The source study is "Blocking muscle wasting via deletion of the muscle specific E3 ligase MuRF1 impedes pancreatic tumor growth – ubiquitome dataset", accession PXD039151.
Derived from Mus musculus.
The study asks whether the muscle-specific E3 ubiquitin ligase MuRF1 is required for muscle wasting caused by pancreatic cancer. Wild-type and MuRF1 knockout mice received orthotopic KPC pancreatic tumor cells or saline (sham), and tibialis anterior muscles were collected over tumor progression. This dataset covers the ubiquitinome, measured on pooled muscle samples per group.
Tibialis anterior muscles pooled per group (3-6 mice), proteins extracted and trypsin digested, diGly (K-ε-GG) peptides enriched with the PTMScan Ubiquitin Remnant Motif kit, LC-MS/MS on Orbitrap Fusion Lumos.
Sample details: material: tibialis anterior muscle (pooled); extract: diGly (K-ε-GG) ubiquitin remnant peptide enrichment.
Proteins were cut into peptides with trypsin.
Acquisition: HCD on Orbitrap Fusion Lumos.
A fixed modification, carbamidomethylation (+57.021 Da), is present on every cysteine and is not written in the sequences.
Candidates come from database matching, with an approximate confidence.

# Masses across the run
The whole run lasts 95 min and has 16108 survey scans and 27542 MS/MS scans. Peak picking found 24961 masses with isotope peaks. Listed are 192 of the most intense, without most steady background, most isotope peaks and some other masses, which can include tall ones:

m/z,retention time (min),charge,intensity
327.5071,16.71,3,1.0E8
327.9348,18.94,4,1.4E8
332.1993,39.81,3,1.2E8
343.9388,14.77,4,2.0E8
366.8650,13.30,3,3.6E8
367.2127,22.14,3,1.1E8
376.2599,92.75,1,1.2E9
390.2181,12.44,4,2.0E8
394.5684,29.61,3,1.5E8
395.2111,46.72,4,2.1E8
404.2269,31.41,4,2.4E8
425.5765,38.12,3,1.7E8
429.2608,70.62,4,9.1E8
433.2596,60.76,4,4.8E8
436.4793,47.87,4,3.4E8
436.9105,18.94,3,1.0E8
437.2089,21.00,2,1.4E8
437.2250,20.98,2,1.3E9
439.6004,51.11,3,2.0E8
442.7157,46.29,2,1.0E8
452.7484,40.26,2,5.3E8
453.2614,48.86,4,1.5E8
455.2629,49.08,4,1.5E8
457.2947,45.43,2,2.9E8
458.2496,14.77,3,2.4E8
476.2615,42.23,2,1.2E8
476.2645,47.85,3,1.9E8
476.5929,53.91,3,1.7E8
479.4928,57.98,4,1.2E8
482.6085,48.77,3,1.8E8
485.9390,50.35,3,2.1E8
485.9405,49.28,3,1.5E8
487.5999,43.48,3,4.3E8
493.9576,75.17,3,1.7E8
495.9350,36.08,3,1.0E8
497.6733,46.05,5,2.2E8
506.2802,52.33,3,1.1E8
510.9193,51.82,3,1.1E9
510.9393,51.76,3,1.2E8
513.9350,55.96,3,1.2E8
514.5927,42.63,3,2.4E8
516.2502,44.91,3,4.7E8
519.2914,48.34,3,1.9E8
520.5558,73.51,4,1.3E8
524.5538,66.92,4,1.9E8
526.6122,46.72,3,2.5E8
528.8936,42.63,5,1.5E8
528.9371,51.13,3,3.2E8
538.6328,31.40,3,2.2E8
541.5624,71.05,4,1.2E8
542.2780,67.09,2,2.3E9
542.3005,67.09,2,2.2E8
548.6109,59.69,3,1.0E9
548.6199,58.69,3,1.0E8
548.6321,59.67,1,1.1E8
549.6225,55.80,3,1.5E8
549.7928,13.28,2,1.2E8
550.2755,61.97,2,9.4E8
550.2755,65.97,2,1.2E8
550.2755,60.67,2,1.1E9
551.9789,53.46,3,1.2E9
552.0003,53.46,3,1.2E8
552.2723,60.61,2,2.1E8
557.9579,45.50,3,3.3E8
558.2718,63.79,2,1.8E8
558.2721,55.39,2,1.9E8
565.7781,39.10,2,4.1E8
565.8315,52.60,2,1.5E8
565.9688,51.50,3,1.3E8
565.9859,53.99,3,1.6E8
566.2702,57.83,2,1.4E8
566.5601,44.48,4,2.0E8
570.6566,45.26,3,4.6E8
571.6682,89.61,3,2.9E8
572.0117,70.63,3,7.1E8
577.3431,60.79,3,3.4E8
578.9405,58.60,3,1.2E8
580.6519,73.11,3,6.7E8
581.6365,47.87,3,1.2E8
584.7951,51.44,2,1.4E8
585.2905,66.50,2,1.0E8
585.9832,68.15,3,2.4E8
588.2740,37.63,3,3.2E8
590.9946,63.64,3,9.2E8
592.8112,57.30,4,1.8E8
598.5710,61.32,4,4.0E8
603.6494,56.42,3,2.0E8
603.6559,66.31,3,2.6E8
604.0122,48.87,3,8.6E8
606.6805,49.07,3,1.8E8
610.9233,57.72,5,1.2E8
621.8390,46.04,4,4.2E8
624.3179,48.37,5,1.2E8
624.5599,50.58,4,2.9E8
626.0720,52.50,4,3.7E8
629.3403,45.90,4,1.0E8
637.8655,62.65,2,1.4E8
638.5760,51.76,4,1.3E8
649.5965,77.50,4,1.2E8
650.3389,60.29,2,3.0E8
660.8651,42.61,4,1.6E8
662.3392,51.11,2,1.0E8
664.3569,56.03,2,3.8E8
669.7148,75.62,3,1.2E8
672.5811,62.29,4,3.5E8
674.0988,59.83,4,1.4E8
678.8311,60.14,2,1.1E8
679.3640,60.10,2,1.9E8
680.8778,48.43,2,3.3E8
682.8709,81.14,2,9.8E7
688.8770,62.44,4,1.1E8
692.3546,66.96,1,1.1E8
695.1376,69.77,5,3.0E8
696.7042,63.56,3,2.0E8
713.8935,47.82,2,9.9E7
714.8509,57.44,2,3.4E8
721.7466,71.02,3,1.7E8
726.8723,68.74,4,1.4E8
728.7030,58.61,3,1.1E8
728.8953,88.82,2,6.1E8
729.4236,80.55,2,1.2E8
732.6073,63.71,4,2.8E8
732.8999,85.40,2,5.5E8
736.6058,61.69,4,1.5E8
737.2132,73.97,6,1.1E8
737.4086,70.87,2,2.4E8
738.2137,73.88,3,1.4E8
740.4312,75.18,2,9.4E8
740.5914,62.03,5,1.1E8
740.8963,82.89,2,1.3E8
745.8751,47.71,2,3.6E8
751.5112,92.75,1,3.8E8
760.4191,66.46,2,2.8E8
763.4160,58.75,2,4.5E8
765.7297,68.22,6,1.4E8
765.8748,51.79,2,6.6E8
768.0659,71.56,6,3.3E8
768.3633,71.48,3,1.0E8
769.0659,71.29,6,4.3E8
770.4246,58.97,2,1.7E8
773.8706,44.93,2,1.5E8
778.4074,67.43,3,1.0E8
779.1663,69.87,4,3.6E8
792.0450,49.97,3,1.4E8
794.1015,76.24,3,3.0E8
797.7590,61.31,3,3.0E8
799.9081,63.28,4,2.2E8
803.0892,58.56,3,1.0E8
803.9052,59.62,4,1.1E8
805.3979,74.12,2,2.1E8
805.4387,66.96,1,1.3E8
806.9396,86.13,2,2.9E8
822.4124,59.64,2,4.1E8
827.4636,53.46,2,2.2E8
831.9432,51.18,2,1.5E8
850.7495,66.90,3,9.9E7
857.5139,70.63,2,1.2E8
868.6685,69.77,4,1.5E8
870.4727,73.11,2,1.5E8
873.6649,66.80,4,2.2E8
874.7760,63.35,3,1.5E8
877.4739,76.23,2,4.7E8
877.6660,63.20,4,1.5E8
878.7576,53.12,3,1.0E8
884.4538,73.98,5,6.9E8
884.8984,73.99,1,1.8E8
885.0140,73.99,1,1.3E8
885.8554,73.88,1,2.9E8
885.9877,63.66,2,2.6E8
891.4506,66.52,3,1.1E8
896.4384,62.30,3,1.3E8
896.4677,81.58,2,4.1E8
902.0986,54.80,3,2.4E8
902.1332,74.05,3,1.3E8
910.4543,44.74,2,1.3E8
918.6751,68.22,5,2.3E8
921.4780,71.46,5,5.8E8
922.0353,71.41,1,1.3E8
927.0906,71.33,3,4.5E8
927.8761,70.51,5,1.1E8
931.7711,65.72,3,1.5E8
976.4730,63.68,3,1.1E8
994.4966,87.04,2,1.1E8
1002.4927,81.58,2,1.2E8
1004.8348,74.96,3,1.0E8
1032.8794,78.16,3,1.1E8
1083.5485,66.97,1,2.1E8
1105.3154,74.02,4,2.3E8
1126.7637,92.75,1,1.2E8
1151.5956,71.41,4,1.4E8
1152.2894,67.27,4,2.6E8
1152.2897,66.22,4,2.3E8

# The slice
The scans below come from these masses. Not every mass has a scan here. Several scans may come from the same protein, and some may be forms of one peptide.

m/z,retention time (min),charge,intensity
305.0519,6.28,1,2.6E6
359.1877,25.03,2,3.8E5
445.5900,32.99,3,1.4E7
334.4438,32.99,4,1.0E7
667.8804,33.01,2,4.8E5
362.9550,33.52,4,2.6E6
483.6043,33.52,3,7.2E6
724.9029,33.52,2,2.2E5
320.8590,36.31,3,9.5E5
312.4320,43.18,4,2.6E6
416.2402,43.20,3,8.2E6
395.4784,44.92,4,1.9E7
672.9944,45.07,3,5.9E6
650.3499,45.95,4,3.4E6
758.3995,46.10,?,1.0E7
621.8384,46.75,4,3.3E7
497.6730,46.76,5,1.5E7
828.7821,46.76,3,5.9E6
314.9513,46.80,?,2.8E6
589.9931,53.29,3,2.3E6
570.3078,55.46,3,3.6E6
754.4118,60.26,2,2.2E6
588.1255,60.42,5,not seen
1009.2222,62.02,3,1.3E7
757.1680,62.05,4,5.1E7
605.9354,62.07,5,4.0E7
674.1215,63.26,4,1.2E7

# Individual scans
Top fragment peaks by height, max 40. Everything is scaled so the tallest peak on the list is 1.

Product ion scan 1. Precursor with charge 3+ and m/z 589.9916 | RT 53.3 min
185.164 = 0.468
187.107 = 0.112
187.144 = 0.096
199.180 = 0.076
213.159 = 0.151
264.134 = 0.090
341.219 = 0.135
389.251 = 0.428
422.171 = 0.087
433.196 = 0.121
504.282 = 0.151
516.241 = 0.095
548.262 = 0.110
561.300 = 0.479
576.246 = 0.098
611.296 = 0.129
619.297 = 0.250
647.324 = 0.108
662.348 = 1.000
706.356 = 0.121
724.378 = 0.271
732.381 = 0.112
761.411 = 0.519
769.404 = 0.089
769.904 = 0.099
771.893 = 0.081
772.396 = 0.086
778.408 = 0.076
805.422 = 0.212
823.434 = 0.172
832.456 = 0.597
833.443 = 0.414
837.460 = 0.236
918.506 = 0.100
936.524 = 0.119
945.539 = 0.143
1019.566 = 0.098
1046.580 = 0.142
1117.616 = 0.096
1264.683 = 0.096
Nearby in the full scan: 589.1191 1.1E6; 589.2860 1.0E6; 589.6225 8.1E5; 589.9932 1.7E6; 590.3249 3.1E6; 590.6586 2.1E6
Proposed peptide: VIQYFATIAVTGDK(gg)K (confidence 99%)
Assignments: 185.164: a2 | 213.159: b2 | 341.219: b3 | 389.251: y2 | 504.282: b4 | 516.241: int. TGDK(gg) | 561.300: y4 | 662.348: y5 | 761.411: y6 | 769.404: y13-H2O++ | 769.904: y13-NH3++ | 778.408: y13++ | 805.422: b7-H2O | 823.434: b7 | 832.456: y7 | 918.506: b8-H2O | 936.524: b8 | 945.539: y8 | 1046.580: y9 | 1117.616: y10 | 1264.683: b12

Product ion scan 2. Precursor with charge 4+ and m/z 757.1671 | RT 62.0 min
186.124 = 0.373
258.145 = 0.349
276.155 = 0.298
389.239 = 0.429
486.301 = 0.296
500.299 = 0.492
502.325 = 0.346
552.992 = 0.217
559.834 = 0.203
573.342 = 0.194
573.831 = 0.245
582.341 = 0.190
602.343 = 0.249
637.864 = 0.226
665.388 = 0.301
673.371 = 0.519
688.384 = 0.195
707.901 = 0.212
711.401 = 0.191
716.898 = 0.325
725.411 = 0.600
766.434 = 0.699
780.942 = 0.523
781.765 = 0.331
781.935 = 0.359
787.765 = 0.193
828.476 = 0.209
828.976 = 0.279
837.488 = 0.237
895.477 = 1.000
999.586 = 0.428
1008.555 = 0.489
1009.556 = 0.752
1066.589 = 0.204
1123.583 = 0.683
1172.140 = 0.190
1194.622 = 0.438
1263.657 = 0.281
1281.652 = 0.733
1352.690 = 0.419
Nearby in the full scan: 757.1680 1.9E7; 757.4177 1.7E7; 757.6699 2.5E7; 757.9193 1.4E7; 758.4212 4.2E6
Proposed peptide: FGKFIRIHFGATGKLASADIETYLLEK (confidence 99%)
Assignments: 186.124: int. GK | 258.145: y2-H2O | 276.155: y2 | 389.239: y3 | 500.299: b8++ | 502.325: y4 | 573.831: b9++ | 582.341: b16+++ | 602.343: b10++ | 637.864: b11++ | 665.388: y5 | 673.371: b19+++ | 688.384: b12++ | 707.901: b13-H2O++ | 716.898: b13++ | 766.434: y6 | 780.942: b14++ | 787.765: b22+++ | 828.476: b15-H2O++ | 828.976: b15-NH3++ | 837.488: b15++ | 895.477: y7 | 999.586: b8 | 1008.555: y8 | 1009.556: b19++ | 1123.583: y9 | 1172.140: b22-H2O++ | 1194.622: y10 | 1263.657: y11-H2O | 1281.652: y11 | 1352.690: y12

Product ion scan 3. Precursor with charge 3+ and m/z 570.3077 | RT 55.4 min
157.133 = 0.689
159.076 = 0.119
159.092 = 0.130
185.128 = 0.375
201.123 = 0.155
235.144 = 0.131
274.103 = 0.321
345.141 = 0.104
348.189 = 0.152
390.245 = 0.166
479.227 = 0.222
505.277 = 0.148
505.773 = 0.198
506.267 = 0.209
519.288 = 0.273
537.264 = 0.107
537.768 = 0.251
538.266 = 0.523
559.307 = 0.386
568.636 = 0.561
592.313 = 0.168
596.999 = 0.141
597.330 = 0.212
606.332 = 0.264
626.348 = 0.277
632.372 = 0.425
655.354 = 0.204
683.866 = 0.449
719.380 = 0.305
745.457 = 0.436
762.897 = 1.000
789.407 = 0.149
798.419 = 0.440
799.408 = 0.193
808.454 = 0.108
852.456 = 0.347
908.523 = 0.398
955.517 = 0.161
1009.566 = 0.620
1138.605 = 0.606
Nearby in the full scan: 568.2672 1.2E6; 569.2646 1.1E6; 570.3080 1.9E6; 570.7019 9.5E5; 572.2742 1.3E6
Proposed peptide: LASADIETYLLEKSR (confidence 99%)
Assignments: 157.133: a2 | 159.076: int. AS | 185.128: b2 | 274.103: int. SAD | 345.141: int. ASAD | 390.245: y3 | 519.288: y4 | 626.348: y10++ | 632.372: y5 | 683.866: y11++ | 719.380: y12++ | 745.457: y6 | 762.897: y13++ | 789.407: y14-H2O++ | 798.419: y14++ | 908.523: y7 | 1009.566: y8 | 1138.605: y9

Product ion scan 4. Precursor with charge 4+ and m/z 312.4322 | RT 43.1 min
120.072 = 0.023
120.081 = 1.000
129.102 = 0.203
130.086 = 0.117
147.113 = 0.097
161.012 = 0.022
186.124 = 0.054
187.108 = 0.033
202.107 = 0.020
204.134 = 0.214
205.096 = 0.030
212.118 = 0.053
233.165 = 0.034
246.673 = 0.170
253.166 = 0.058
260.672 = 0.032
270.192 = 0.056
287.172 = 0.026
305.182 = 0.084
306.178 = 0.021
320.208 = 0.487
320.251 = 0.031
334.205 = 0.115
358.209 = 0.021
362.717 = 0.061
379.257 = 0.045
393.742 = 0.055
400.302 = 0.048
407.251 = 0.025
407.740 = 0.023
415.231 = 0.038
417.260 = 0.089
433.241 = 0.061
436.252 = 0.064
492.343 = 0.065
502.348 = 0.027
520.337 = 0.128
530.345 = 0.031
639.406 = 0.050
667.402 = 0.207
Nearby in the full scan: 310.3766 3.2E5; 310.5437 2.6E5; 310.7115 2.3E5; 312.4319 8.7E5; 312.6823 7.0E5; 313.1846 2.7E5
Proposed peptide: FIRIHFGATGK (confidence 99%)
Assignments: 120.081: imm. F | 129.102: y1-H2O | 130.086: y1-NH3 | 147.113: y1 | 186.124: y2-H2O | 187.108: y2-NH3 | 204.134: y2 | 205.096: int. FG | 233.165: a2 | 270.192: int. IR | 287.172: y3-H2O | 305.182: y3 | 334.205: b5++ | 358.209: y4-H2O | 407.251: int. RIH | 407.740: b6++ | 415.231: y5-H2O | 417.260: b3 | 433.241: y5 | 436.252: b7++ | 502.348: a4 | 520.337: int. IRIH | 530.345: b4 | 639.406: a5 | 667.402: b5

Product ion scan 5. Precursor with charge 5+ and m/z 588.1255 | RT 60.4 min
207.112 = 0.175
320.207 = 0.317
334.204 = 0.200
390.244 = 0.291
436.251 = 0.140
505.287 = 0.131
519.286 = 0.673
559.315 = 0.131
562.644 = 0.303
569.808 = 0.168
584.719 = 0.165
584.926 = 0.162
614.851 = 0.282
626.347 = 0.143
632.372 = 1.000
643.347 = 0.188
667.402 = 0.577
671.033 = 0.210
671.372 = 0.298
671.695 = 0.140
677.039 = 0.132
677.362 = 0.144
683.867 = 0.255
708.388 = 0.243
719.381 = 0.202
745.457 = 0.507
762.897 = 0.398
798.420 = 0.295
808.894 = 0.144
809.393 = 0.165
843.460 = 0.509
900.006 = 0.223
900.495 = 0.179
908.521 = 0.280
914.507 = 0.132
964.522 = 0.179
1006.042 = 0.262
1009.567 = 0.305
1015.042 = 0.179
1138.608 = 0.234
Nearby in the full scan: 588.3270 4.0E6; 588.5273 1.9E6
Relative to scan 3, the neutral mass is about 1227.69 Da heavier. Recurring here: scan 3's y7, y8, y9, y10++, y11++, y12++, y13++ and y14++.
Proposed peptide: FIRIHFGATGKLASADIETYLLEKSR (confidence 99%)
Assignments: 334.204: b5++ | 390.244: y3 | 436.251: b7++ | 505.287: y8++ | 519.286: y4 | 562.644: b16+++ | 569.808: y9++ | 584.719: parent-NH3^5 | 584.926: parent-NH3^5 13C | 614.851: b11++ | 626.347: y10++ | 632.372: y5 | 643.347: b18+++ | 667.402: b5 | 677.039: b19+++ | 683.867: y11++ | 708.388: y20+++ | 719.381: y12++ | 745.457: y6 | 762.897: y13++ | 798.420: y14++ | 843.460: b16++ | 900.006: b17++ | 908.521: y7 | 964.522: b18++ | 1006.042: b19-H2O++ | 1009.567: y8 | 1015.042: b19++ | 1138.608: y9

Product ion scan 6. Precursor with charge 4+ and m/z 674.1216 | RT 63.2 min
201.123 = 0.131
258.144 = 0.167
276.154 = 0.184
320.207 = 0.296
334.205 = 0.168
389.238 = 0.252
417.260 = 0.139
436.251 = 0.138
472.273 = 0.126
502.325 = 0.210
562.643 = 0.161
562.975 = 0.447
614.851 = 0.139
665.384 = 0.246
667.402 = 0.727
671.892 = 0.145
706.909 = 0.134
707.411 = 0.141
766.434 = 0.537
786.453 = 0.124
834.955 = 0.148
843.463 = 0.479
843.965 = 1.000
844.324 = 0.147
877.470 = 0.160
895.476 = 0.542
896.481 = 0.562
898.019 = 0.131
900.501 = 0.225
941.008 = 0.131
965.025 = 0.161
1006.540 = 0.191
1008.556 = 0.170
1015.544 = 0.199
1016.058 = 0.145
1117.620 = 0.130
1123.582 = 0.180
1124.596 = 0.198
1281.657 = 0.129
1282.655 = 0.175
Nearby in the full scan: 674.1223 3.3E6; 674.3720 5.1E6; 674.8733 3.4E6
Compared with scan 5, the neutral mass is about 243.13 Da lighter. The peaks in common include scan 5's b5, b5++, b7++, b11++, b16++ and b16+++. Shifted by that mass: that scan's y4 to 276.154 (y2 here), y5 to 389.238 (y3 here), y6 to 502.325 (y4 here), y7 to 665.384 (y5 here), y8 to 766.434 (y6 here).
Proposed peptide: FIRIHFGATGKLASADIETYLLEK (confidence 99%)
Assignments: 258.144: y2-H2O | 276.154: y2 | 334.205: b5++ | 389.238: y3 | 417.260: b3 | 436.251: b7++ | 502.325: y4 | 562.643: b16+++ | 614.851: b11++ | 665.384: y5 | 667.402: b5 | 706.909: b13++ | 707.411: b13++ 13C | 766.434: y6 | 834.955: b16-NH3++ | 843.463: b16++ | 877.470: y7-H2O | 895.476: y7 | 896.481: y7 13C | 1006.540: b19-NH3++ | 1008.556: y8 | 1123.582: y9 | 1281.657: y11 | 1282.655: y11 13C

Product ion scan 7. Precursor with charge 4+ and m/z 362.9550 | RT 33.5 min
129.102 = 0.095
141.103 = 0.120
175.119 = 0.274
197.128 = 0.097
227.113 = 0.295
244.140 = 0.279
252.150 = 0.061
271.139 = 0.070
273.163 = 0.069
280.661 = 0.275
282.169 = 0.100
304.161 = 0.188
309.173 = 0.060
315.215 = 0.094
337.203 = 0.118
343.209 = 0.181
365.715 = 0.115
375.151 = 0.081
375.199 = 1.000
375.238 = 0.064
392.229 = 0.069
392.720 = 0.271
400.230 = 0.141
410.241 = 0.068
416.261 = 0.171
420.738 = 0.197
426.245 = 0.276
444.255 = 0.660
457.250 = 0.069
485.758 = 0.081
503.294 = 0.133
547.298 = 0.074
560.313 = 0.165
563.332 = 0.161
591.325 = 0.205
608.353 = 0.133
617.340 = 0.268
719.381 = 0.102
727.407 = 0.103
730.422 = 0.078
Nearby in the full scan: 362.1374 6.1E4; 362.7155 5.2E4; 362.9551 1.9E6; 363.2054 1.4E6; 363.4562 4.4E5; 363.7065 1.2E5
Proposed peptide: SRVTFQLK(gg)AER (confidence 99%)
Assignments: 175.119: y1 | 227.113: b2-NH3 | 244.140: b2 | 304.161: y2 | 309.173: y4++ | 315.215: a3 | 343.209: b3 | 365.715: y5++ | 375.199: y3 | 416.261: a4 | 420.738: y6-H2O++ | 426.245: b4-H2O | 444.255: b4 | 563.332: a5 | 591.325: b5 | 617.340: y4 | 719.381: b6 | 730.422: y5

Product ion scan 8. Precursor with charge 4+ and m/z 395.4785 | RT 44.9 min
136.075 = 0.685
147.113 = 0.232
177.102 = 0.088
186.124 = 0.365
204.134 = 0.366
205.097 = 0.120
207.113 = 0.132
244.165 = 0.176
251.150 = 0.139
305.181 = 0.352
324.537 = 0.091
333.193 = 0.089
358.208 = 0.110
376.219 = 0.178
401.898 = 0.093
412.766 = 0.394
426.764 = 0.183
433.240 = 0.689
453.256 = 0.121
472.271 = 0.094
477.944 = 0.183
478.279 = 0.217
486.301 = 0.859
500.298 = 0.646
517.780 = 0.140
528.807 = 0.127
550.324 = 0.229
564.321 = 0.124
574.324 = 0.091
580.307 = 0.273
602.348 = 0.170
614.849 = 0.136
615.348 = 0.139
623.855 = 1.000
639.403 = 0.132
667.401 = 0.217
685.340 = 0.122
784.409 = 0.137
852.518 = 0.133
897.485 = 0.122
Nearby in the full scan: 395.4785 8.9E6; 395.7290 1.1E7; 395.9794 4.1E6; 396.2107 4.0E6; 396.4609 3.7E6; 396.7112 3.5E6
Against scan 4, this peptide measures about 332.19 Da heavier. The peaks in common include that scan's y1, y2, y3 and y5. Moved by the same mass, divided by the ion's charge: scan 4's b5++ to 500.298 (b8++ here), b7++ to 602.348 (b10++ here).
Proposed peptide: FGKFIRIHFGATGK (confidence 99%)
Assignments: 147.113: y1 | 177.102: a2 | 186.124: y2-H2O | 204.134: y2 | 205.097: b2 | 251.150: int. IH | 305.181: y3 | 333.193: b3 | 358.208: y4-H2O | 376.219: y4 | 401.898: b10+++ | 433.240: y5 | 477.944: y13+++ | 478.279: y13+++ 13C | 500.298: b8++ | 550.324: y10++ | 580.307: y6 | 602.348: b10++ | 614.849: y11-H2O++ | 615.348: y11-NH3++ | 623.855: y11++

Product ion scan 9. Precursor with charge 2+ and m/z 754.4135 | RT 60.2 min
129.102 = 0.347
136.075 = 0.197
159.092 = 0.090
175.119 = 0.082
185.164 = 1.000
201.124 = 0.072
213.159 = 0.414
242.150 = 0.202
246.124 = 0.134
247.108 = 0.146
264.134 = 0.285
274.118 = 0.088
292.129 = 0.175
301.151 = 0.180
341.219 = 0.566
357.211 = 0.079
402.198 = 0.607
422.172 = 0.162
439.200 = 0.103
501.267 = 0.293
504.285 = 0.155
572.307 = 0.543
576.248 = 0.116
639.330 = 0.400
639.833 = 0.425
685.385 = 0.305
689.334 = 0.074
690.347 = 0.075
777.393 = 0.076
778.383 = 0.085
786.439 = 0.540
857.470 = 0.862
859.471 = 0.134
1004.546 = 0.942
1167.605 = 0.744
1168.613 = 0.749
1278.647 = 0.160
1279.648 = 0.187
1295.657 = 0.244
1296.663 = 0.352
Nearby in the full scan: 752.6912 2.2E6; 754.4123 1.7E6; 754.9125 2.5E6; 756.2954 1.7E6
Relative to scan 1, the neutral mass is about 260.14 Da lighter. Recurring here: that scan's b2, b3 and b4. Moved by the same mass: that scan's y4 to 301.151 (y3 here), y5 to 402.198 (y4 here), y6 to 501.267 (y5 here), y7 to 572.307 (y6 here), y8 to 685.385 (y7 here).
Proposed peptide: VIQYFATIAVTGD(-h2o)K (confidence 85%)
Assignments: 129.102: y1-H2O | 136.075: imm. Y | 185.164: a2 | 201.124: int. VT | 213.159: b2 | 242.150: int. IQ | 264.134: int. QY-CO | 292.129: int. QY | 301.151: y3 | 341.219: b3 | 357.211: int. ATIA | 402.198: y4 | 439.200: int. QYF | 501.267: y5 | 504.285: b4 | 572.307: y6 | 639.330: y12-H2O++ | 639.833: y12-NH3++ | 685.385: y7 | 786.439: y8 | 857.470: y9 | 1004.546: y10 | 1167.605: y11 | 1168.613: y11 13C | 1278.647: y12-NH3 | 1279.648: y12-NH3 13C | 1295.657: y12 | 1296.663: y12 13C

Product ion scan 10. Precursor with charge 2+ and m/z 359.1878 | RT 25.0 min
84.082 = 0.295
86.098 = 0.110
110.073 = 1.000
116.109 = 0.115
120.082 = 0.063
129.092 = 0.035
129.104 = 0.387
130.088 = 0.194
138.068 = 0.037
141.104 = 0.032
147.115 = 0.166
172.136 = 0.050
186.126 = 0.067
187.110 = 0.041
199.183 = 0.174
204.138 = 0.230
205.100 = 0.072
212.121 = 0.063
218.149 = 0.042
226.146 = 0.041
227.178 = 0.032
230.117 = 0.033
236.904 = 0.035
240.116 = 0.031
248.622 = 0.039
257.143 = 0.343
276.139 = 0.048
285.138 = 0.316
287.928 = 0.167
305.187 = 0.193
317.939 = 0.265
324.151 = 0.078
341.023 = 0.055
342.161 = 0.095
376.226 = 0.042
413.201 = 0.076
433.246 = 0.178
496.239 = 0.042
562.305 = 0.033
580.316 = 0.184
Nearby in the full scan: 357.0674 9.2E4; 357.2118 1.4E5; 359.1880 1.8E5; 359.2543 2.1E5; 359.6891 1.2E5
Against scan 4, the neutral mass is about 529.34 Da lighter. The peaks in common include that scan's y1, y2, y3 and y5.
Proposed peptide: HFGATGK (confidence 99%)
Assignments: 84.082: imm. K-NH3 | 110.073: imm. H | 120.082: imm. F | 129.104: y1-H2O | 130.088: y1-NH3 | 147.115: y1 | 186.126: y2-H2O | 187.110: y2-NH3 | 204.138: y2 | 205.100: int. FG | 230.117: int. GAT | 248.622: b5-H2O++ | 257.143: a2 | 276.139: int. FGA | 285.138: b2 | 305.187: y3 | 324.151: b3-H2O | 342.161: b3 | 376.226: y4 | 413.201: b4 | 433.246: y5 | 496.239: b5-H2O | 562.305: y6-H2O | 580.316: y6

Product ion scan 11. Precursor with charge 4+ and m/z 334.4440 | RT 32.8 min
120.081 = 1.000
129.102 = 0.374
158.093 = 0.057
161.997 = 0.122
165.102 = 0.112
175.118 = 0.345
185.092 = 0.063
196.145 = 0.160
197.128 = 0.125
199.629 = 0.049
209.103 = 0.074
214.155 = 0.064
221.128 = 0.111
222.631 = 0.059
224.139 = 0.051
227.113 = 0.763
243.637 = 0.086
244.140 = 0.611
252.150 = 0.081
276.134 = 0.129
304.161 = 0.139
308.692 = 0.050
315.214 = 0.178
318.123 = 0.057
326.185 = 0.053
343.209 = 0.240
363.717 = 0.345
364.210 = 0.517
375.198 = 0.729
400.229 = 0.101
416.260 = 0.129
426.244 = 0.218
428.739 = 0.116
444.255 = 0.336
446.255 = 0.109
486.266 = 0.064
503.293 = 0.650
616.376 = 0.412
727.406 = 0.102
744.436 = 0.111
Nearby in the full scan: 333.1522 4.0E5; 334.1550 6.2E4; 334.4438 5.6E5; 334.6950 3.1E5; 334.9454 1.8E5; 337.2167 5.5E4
Relative to scan 7, this peptide measures about 114.04 Da lighter. Shared peaks include that scan's b2, b3, b4, y1, y2 and y3. Shifted by that mass, divided by the ion's charge: that scan's y4 to 503.293, y4++ to 252.150, y5 to 616.376, y5++ to 308.692.
Proposed peptide: SRVTFQLKAER (confidence 99%)
Assignments: 120.081: imm. F | 158.093: y1-NH3 | 175.118: y1 | 222.631: b4++ | 227.113: b2-NH3 | 243.637: y4-NH3++ | 244.140: b2 | 252.150: y4++ | 276.134: int. FQ | 304.161: y2 | 308.692: y5++ | 315.214: a3 | 326.185: b3-NH3 | 343.209: b3 | 363.717: y6-H2O++ | 364.210: y6-NH3++ | 375.198: y3 | 416.260: a4 | 426.244: b4-H2O | 444.255: b4 | 446.255: y7++ | 486.266: y4-NH3 | 503.293: y4 | 616.376: y5 | 727.406: y6-NH3 | 744.436: y6

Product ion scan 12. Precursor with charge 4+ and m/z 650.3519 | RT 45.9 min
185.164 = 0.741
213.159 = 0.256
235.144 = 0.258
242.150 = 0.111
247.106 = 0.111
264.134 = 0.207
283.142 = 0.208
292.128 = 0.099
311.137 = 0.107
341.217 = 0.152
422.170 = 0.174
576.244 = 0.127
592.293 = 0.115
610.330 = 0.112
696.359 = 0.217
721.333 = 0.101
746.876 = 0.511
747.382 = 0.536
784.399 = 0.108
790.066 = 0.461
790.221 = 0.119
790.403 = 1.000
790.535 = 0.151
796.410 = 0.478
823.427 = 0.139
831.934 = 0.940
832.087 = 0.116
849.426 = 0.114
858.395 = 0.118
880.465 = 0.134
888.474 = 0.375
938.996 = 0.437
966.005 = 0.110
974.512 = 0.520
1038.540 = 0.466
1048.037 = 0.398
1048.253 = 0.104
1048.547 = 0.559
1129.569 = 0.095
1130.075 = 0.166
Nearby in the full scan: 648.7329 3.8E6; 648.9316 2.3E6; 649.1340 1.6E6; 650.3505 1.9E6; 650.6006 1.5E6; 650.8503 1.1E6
Relative to scan 1, the neutral mass is about 830.43 Da heavier. The peaks in common include that scan's b2, b3 and b7.
Proposed peptide: VIQYFATIAVTGDK(gg)KKEEATSGK (confidence 55%); else VIQYFATIAVTGDKK(gg)KEEATSGK (confidence 40%)
Assignments (best match): 185.164: a2 | 213.159: b2 | 242.150: int. IQ | 264.134: int. QY-CO | 283.142: int. YF-CO | 292.128: int. QY | 311.137: int. YF | 341.217: b3 | 592.293: y6 | 610.330: y10++ | 696.359: y12++ | 721.333: y7 | 746.876: y13++ | 747.382: y13++ 13C | 796.410: y14++ | 823.427: b7 | 831.934: y15++ | 849.426: y8 | 888.474: y16++ | 938.996: y17++ | 966.005: y18-NH3++ | 974.512: y18++ | 1048.037: y19++ | 1048.547: y19++ 13C | 1129.569: y20++ | 1130.075: y20++ 13C

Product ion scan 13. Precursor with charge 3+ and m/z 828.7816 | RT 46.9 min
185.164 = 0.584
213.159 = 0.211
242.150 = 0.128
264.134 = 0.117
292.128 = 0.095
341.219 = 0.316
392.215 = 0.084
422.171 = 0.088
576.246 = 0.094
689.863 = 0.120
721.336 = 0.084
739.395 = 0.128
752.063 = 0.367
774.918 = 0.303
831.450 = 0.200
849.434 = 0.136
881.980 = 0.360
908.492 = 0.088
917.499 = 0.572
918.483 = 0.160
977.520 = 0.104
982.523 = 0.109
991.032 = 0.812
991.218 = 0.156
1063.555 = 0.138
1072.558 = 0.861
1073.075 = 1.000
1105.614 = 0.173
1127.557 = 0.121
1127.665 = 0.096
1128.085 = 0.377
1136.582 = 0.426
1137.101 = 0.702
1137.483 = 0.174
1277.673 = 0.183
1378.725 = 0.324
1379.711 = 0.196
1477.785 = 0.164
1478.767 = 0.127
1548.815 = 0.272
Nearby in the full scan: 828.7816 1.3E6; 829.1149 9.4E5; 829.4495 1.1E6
Relative to scan 1, the neutral mass is about 716.37 Da heavier. Recurring here: scan 1's b2 and b3. Shifted by that mass: that scan's y2 to 1105.614 (y10 here), y4 to 1277.673 (y12 here), y5 to 1378.725 (y13 here), y6 to 1477.785 (y14 here), y7 to 1548.815 (y15 here).
Proposed peptide: VIQYFATIAVTGDKKKEEATSGK (confidence 99%)
Assignments: 185.164: a2 | 213.159: b2 | 242.150: int. IQ | 264.134: int. QY-CO | 292.128: int. QY | 341.219: b3 | 392.215: y4 | 689.863: y13++ | 721.336: y7 | 739.395: y14++ | 774.918: y15++ | 831.450: y16++ | 849.434: y8 | 881.980: y17++ | 908.492: y18-H2O++ | 917.499: y18++ | 977.520: y9 | 982.523: y19-NH3++ | 991.032: y19++ | 1063.555: y20-H2O++ | 1072.558: y20++ | 1105.614: y10 | 1128.085: y21-NH3++ | 1136.582: y21++ | 1277.673: y12 | 1378.725: y13 | 1379.711: b13 | 1477.785: y14 | 1548.815: y15

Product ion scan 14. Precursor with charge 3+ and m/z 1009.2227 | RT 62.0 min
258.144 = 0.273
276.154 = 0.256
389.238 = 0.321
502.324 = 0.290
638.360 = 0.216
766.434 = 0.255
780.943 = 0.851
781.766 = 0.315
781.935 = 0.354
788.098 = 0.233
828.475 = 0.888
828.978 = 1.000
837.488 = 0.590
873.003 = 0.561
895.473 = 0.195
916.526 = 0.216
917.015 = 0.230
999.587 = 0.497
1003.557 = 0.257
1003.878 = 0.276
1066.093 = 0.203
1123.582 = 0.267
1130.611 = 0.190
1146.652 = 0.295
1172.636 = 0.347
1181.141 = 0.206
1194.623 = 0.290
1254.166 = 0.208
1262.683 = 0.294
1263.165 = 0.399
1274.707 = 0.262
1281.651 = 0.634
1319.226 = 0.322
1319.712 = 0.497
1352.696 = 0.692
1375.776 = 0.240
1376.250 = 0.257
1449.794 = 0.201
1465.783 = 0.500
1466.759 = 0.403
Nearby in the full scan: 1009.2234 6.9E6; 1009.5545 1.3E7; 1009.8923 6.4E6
Same neutral mass as scan 2, in a different charge state and at about the same time. Recurring here: scan 2's y3, y4, y6, y7, y9, y10, y11 and y12.
Proposed peptide: FGKFIRIHFGATGKLASADIETYLLEK (confidence 99%)
Assignments: 258.144: y2-H2O | 276.154: y2 | 389.238: y3 | 502.324: y4 | 766.434: y6 | 780.943: b14++ | 828.475: b15-H2O++ | 828.978: b15-NH3++ | 837.488: b15++ | 873.003: b16++ | 895.473: y7 | 916.526: b17++ | 999.587: b8 | 1003.557: parent-NH3+++ | 1066.093: b20++ | 1123.582: y9 | 1130.611: b21++ | 1146.652: b9 | 1172.636: b22-NH3++ | 1181.141: b22++ | 1194.623: y10 | 1254.166: b23-NH3++ | 1262.683: b23++ | 1274.707: b11 | 1281.651: y11 | 1319.226: b24++ | 1352.696: y12 | 1375.776: b12 | 1465.783: y13

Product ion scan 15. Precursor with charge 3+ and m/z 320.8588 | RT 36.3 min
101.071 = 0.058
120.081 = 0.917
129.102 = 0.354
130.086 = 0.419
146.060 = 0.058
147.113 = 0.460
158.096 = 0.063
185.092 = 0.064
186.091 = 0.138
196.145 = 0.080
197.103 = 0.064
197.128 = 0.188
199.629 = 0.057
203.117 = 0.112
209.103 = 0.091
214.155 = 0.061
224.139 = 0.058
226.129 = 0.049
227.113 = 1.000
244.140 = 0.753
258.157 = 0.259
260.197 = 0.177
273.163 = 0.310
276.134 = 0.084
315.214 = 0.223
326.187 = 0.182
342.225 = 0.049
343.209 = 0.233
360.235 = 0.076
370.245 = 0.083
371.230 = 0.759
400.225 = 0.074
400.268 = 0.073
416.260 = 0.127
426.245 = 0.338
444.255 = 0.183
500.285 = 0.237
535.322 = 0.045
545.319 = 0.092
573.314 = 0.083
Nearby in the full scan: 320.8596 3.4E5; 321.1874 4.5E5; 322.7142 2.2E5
Proposed peptide: SRVT(-h2o)FQLK (confidence 85%)
Assignments: 101.071: imm. Q | 120.081: imm. F | 129.102: y1-H2O | 130.086: y1-NH3 | 147.113: y1 | 226.129: b2-H2O | 227.113: b2-NH3 | 244.140: b2 | 260.197: y2 | 276.134: int. FQ | 315.214: a3 | 343.209: b3 | 370.245: y3-H2O | 371.230: y3-NH3 | 426.245: b4 | 535.322: y4 | 545.319: a5 | 573.314: b5

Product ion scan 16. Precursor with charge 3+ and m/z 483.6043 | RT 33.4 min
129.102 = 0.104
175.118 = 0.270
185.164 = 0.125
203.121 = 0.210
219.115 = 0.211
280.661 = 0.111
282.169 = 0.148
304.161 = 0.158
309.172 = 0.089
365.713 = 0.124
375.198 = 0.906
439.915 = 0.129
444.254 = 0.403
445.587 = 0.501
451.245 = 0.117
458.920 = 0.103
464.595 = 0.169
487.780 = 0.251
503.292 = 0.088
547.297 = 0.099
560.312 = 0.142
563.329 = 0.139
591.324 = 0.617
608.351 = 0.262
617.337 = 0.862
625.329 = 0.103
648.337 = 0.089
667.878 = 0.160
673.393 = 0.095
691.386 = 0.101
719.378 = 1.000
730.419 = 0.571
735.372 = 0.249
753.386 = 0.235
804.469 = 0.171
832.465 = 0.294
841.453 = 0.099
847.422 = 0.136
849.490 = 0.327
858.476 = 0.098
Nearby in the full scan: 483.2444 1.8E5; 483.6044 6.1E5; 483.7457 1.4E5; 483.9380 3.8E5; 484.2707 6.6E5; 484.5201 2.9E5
The same neutral mass as scan 7, at another charge and at about the same time. The peaks in common include scan 7's b6, y1, y2, y3, y4, y4++, y5 and y5++.
Proposed peptide: SRVTFQLK(gg)AER (confidence 99%)
Assignments: 175.118: y1 | 304.161: y2 | 309.172: y4++ | 365.713: y5++ | 375.198: y3 | 444.254: b4 | 563.329: a5 | 591.324: b5 | 617.337: y4 | 691.386: a6 | 719.378: b6 | 730.419: y5 | 804.469: a7 | 832.465: b7 | 841.453: y6-NH3 | 858.476: y6

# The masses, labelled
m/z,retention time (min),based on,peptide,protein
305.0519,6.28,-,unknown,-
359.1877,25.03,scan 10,HFGATGK,Myh4 (or a close relative)
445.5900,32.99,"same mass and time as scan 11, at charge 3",SRVTFQLKAER,Myh4 (or a close relative)
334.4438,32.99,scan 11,SRVTFQLKAER,Myh4 (or a close relative)
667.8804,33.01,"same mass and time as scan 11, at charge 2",SRVTFQLKAER,Myh4 (or a close relative)
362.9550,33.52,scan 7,SRVTFQLK(gg)AER,Myh4 (or a close relative)
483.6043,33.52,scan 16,SRVTFQLK(gg)AER,Myh4 (or a close relative)
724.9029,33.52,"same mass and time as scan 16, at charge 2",SRVTFQLK(gg)AER,Myh4 (or a close relative)
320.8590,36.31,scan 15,SRVT(-h2o)FQLK,Myh4 (or a close relative)
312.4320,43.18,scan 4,FIRIHFGATGK,Myh4 (or a close relative)
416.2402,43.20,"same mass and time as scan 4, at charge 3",FIRIHFGATGK,Myh4 (or a close relative)
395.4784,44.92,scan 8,FGKFIRIHFGATGK,Myh4 (or a close relative)
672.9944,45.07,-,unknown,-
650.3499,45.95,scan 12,VIQYFATIAVTGDK(gg)KKEEATSGK (site uncertain),Myh4 (or a close relative)
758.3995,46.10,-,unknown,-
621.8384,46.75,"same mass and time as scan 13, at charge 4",VIQYFATIAVTGDKKKEEATSGK,Myh4 (or a close relative)
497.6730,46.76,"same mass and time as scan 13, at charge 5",VIQYFATIAVTGDKKKEEATSGK,Myh4 (or a close relative)
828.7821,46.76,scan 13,VIQYFATIAVTGDKKKEEATSGK,Myh4 (or a close relative)
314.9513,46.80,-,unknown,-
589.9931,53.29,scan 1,VIQYFATIAVTGDK(gg)K,Myh4 (or a close relative)
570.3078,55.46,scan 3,LASADIETYLLEKSR,Myh4 (or a close relative)
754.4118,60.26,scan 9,VIQYFATIAVTGD(-h2o)K,Myh4 (or a close relative)
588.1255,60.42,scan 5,FIRIHFGATGKLASADIETYLLEKSR,Myh4 (or a close relative)
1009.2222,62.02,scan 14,FGKFIRIHFGATGKLASADIETYLLEK,Myh4 (or a close relative)
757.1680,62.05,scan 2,FGKFIRIHFGATGKLASADIETYLLEK,Myh4 (or a close relative)
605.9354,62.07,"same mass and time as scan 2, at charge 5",FGKFIRIHFGATGKLASADIETYLLEK,Myh4 (or a close relative)
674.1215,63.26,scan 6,FIRIHFGATGKLASADIETYLLEK,Myh4 (or a close relative)

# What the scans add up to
- Scans 1, 2, 3, 4, 5, 6, 7, 8, 9, 10, 11, 12, 13, 14, 15 and 16: 12 peptides of Myosin-4 (Myh4, Q5SX39). These scans cover residues 192-214 and 247-284 of its 1939 residues. Each could also come from a close relative.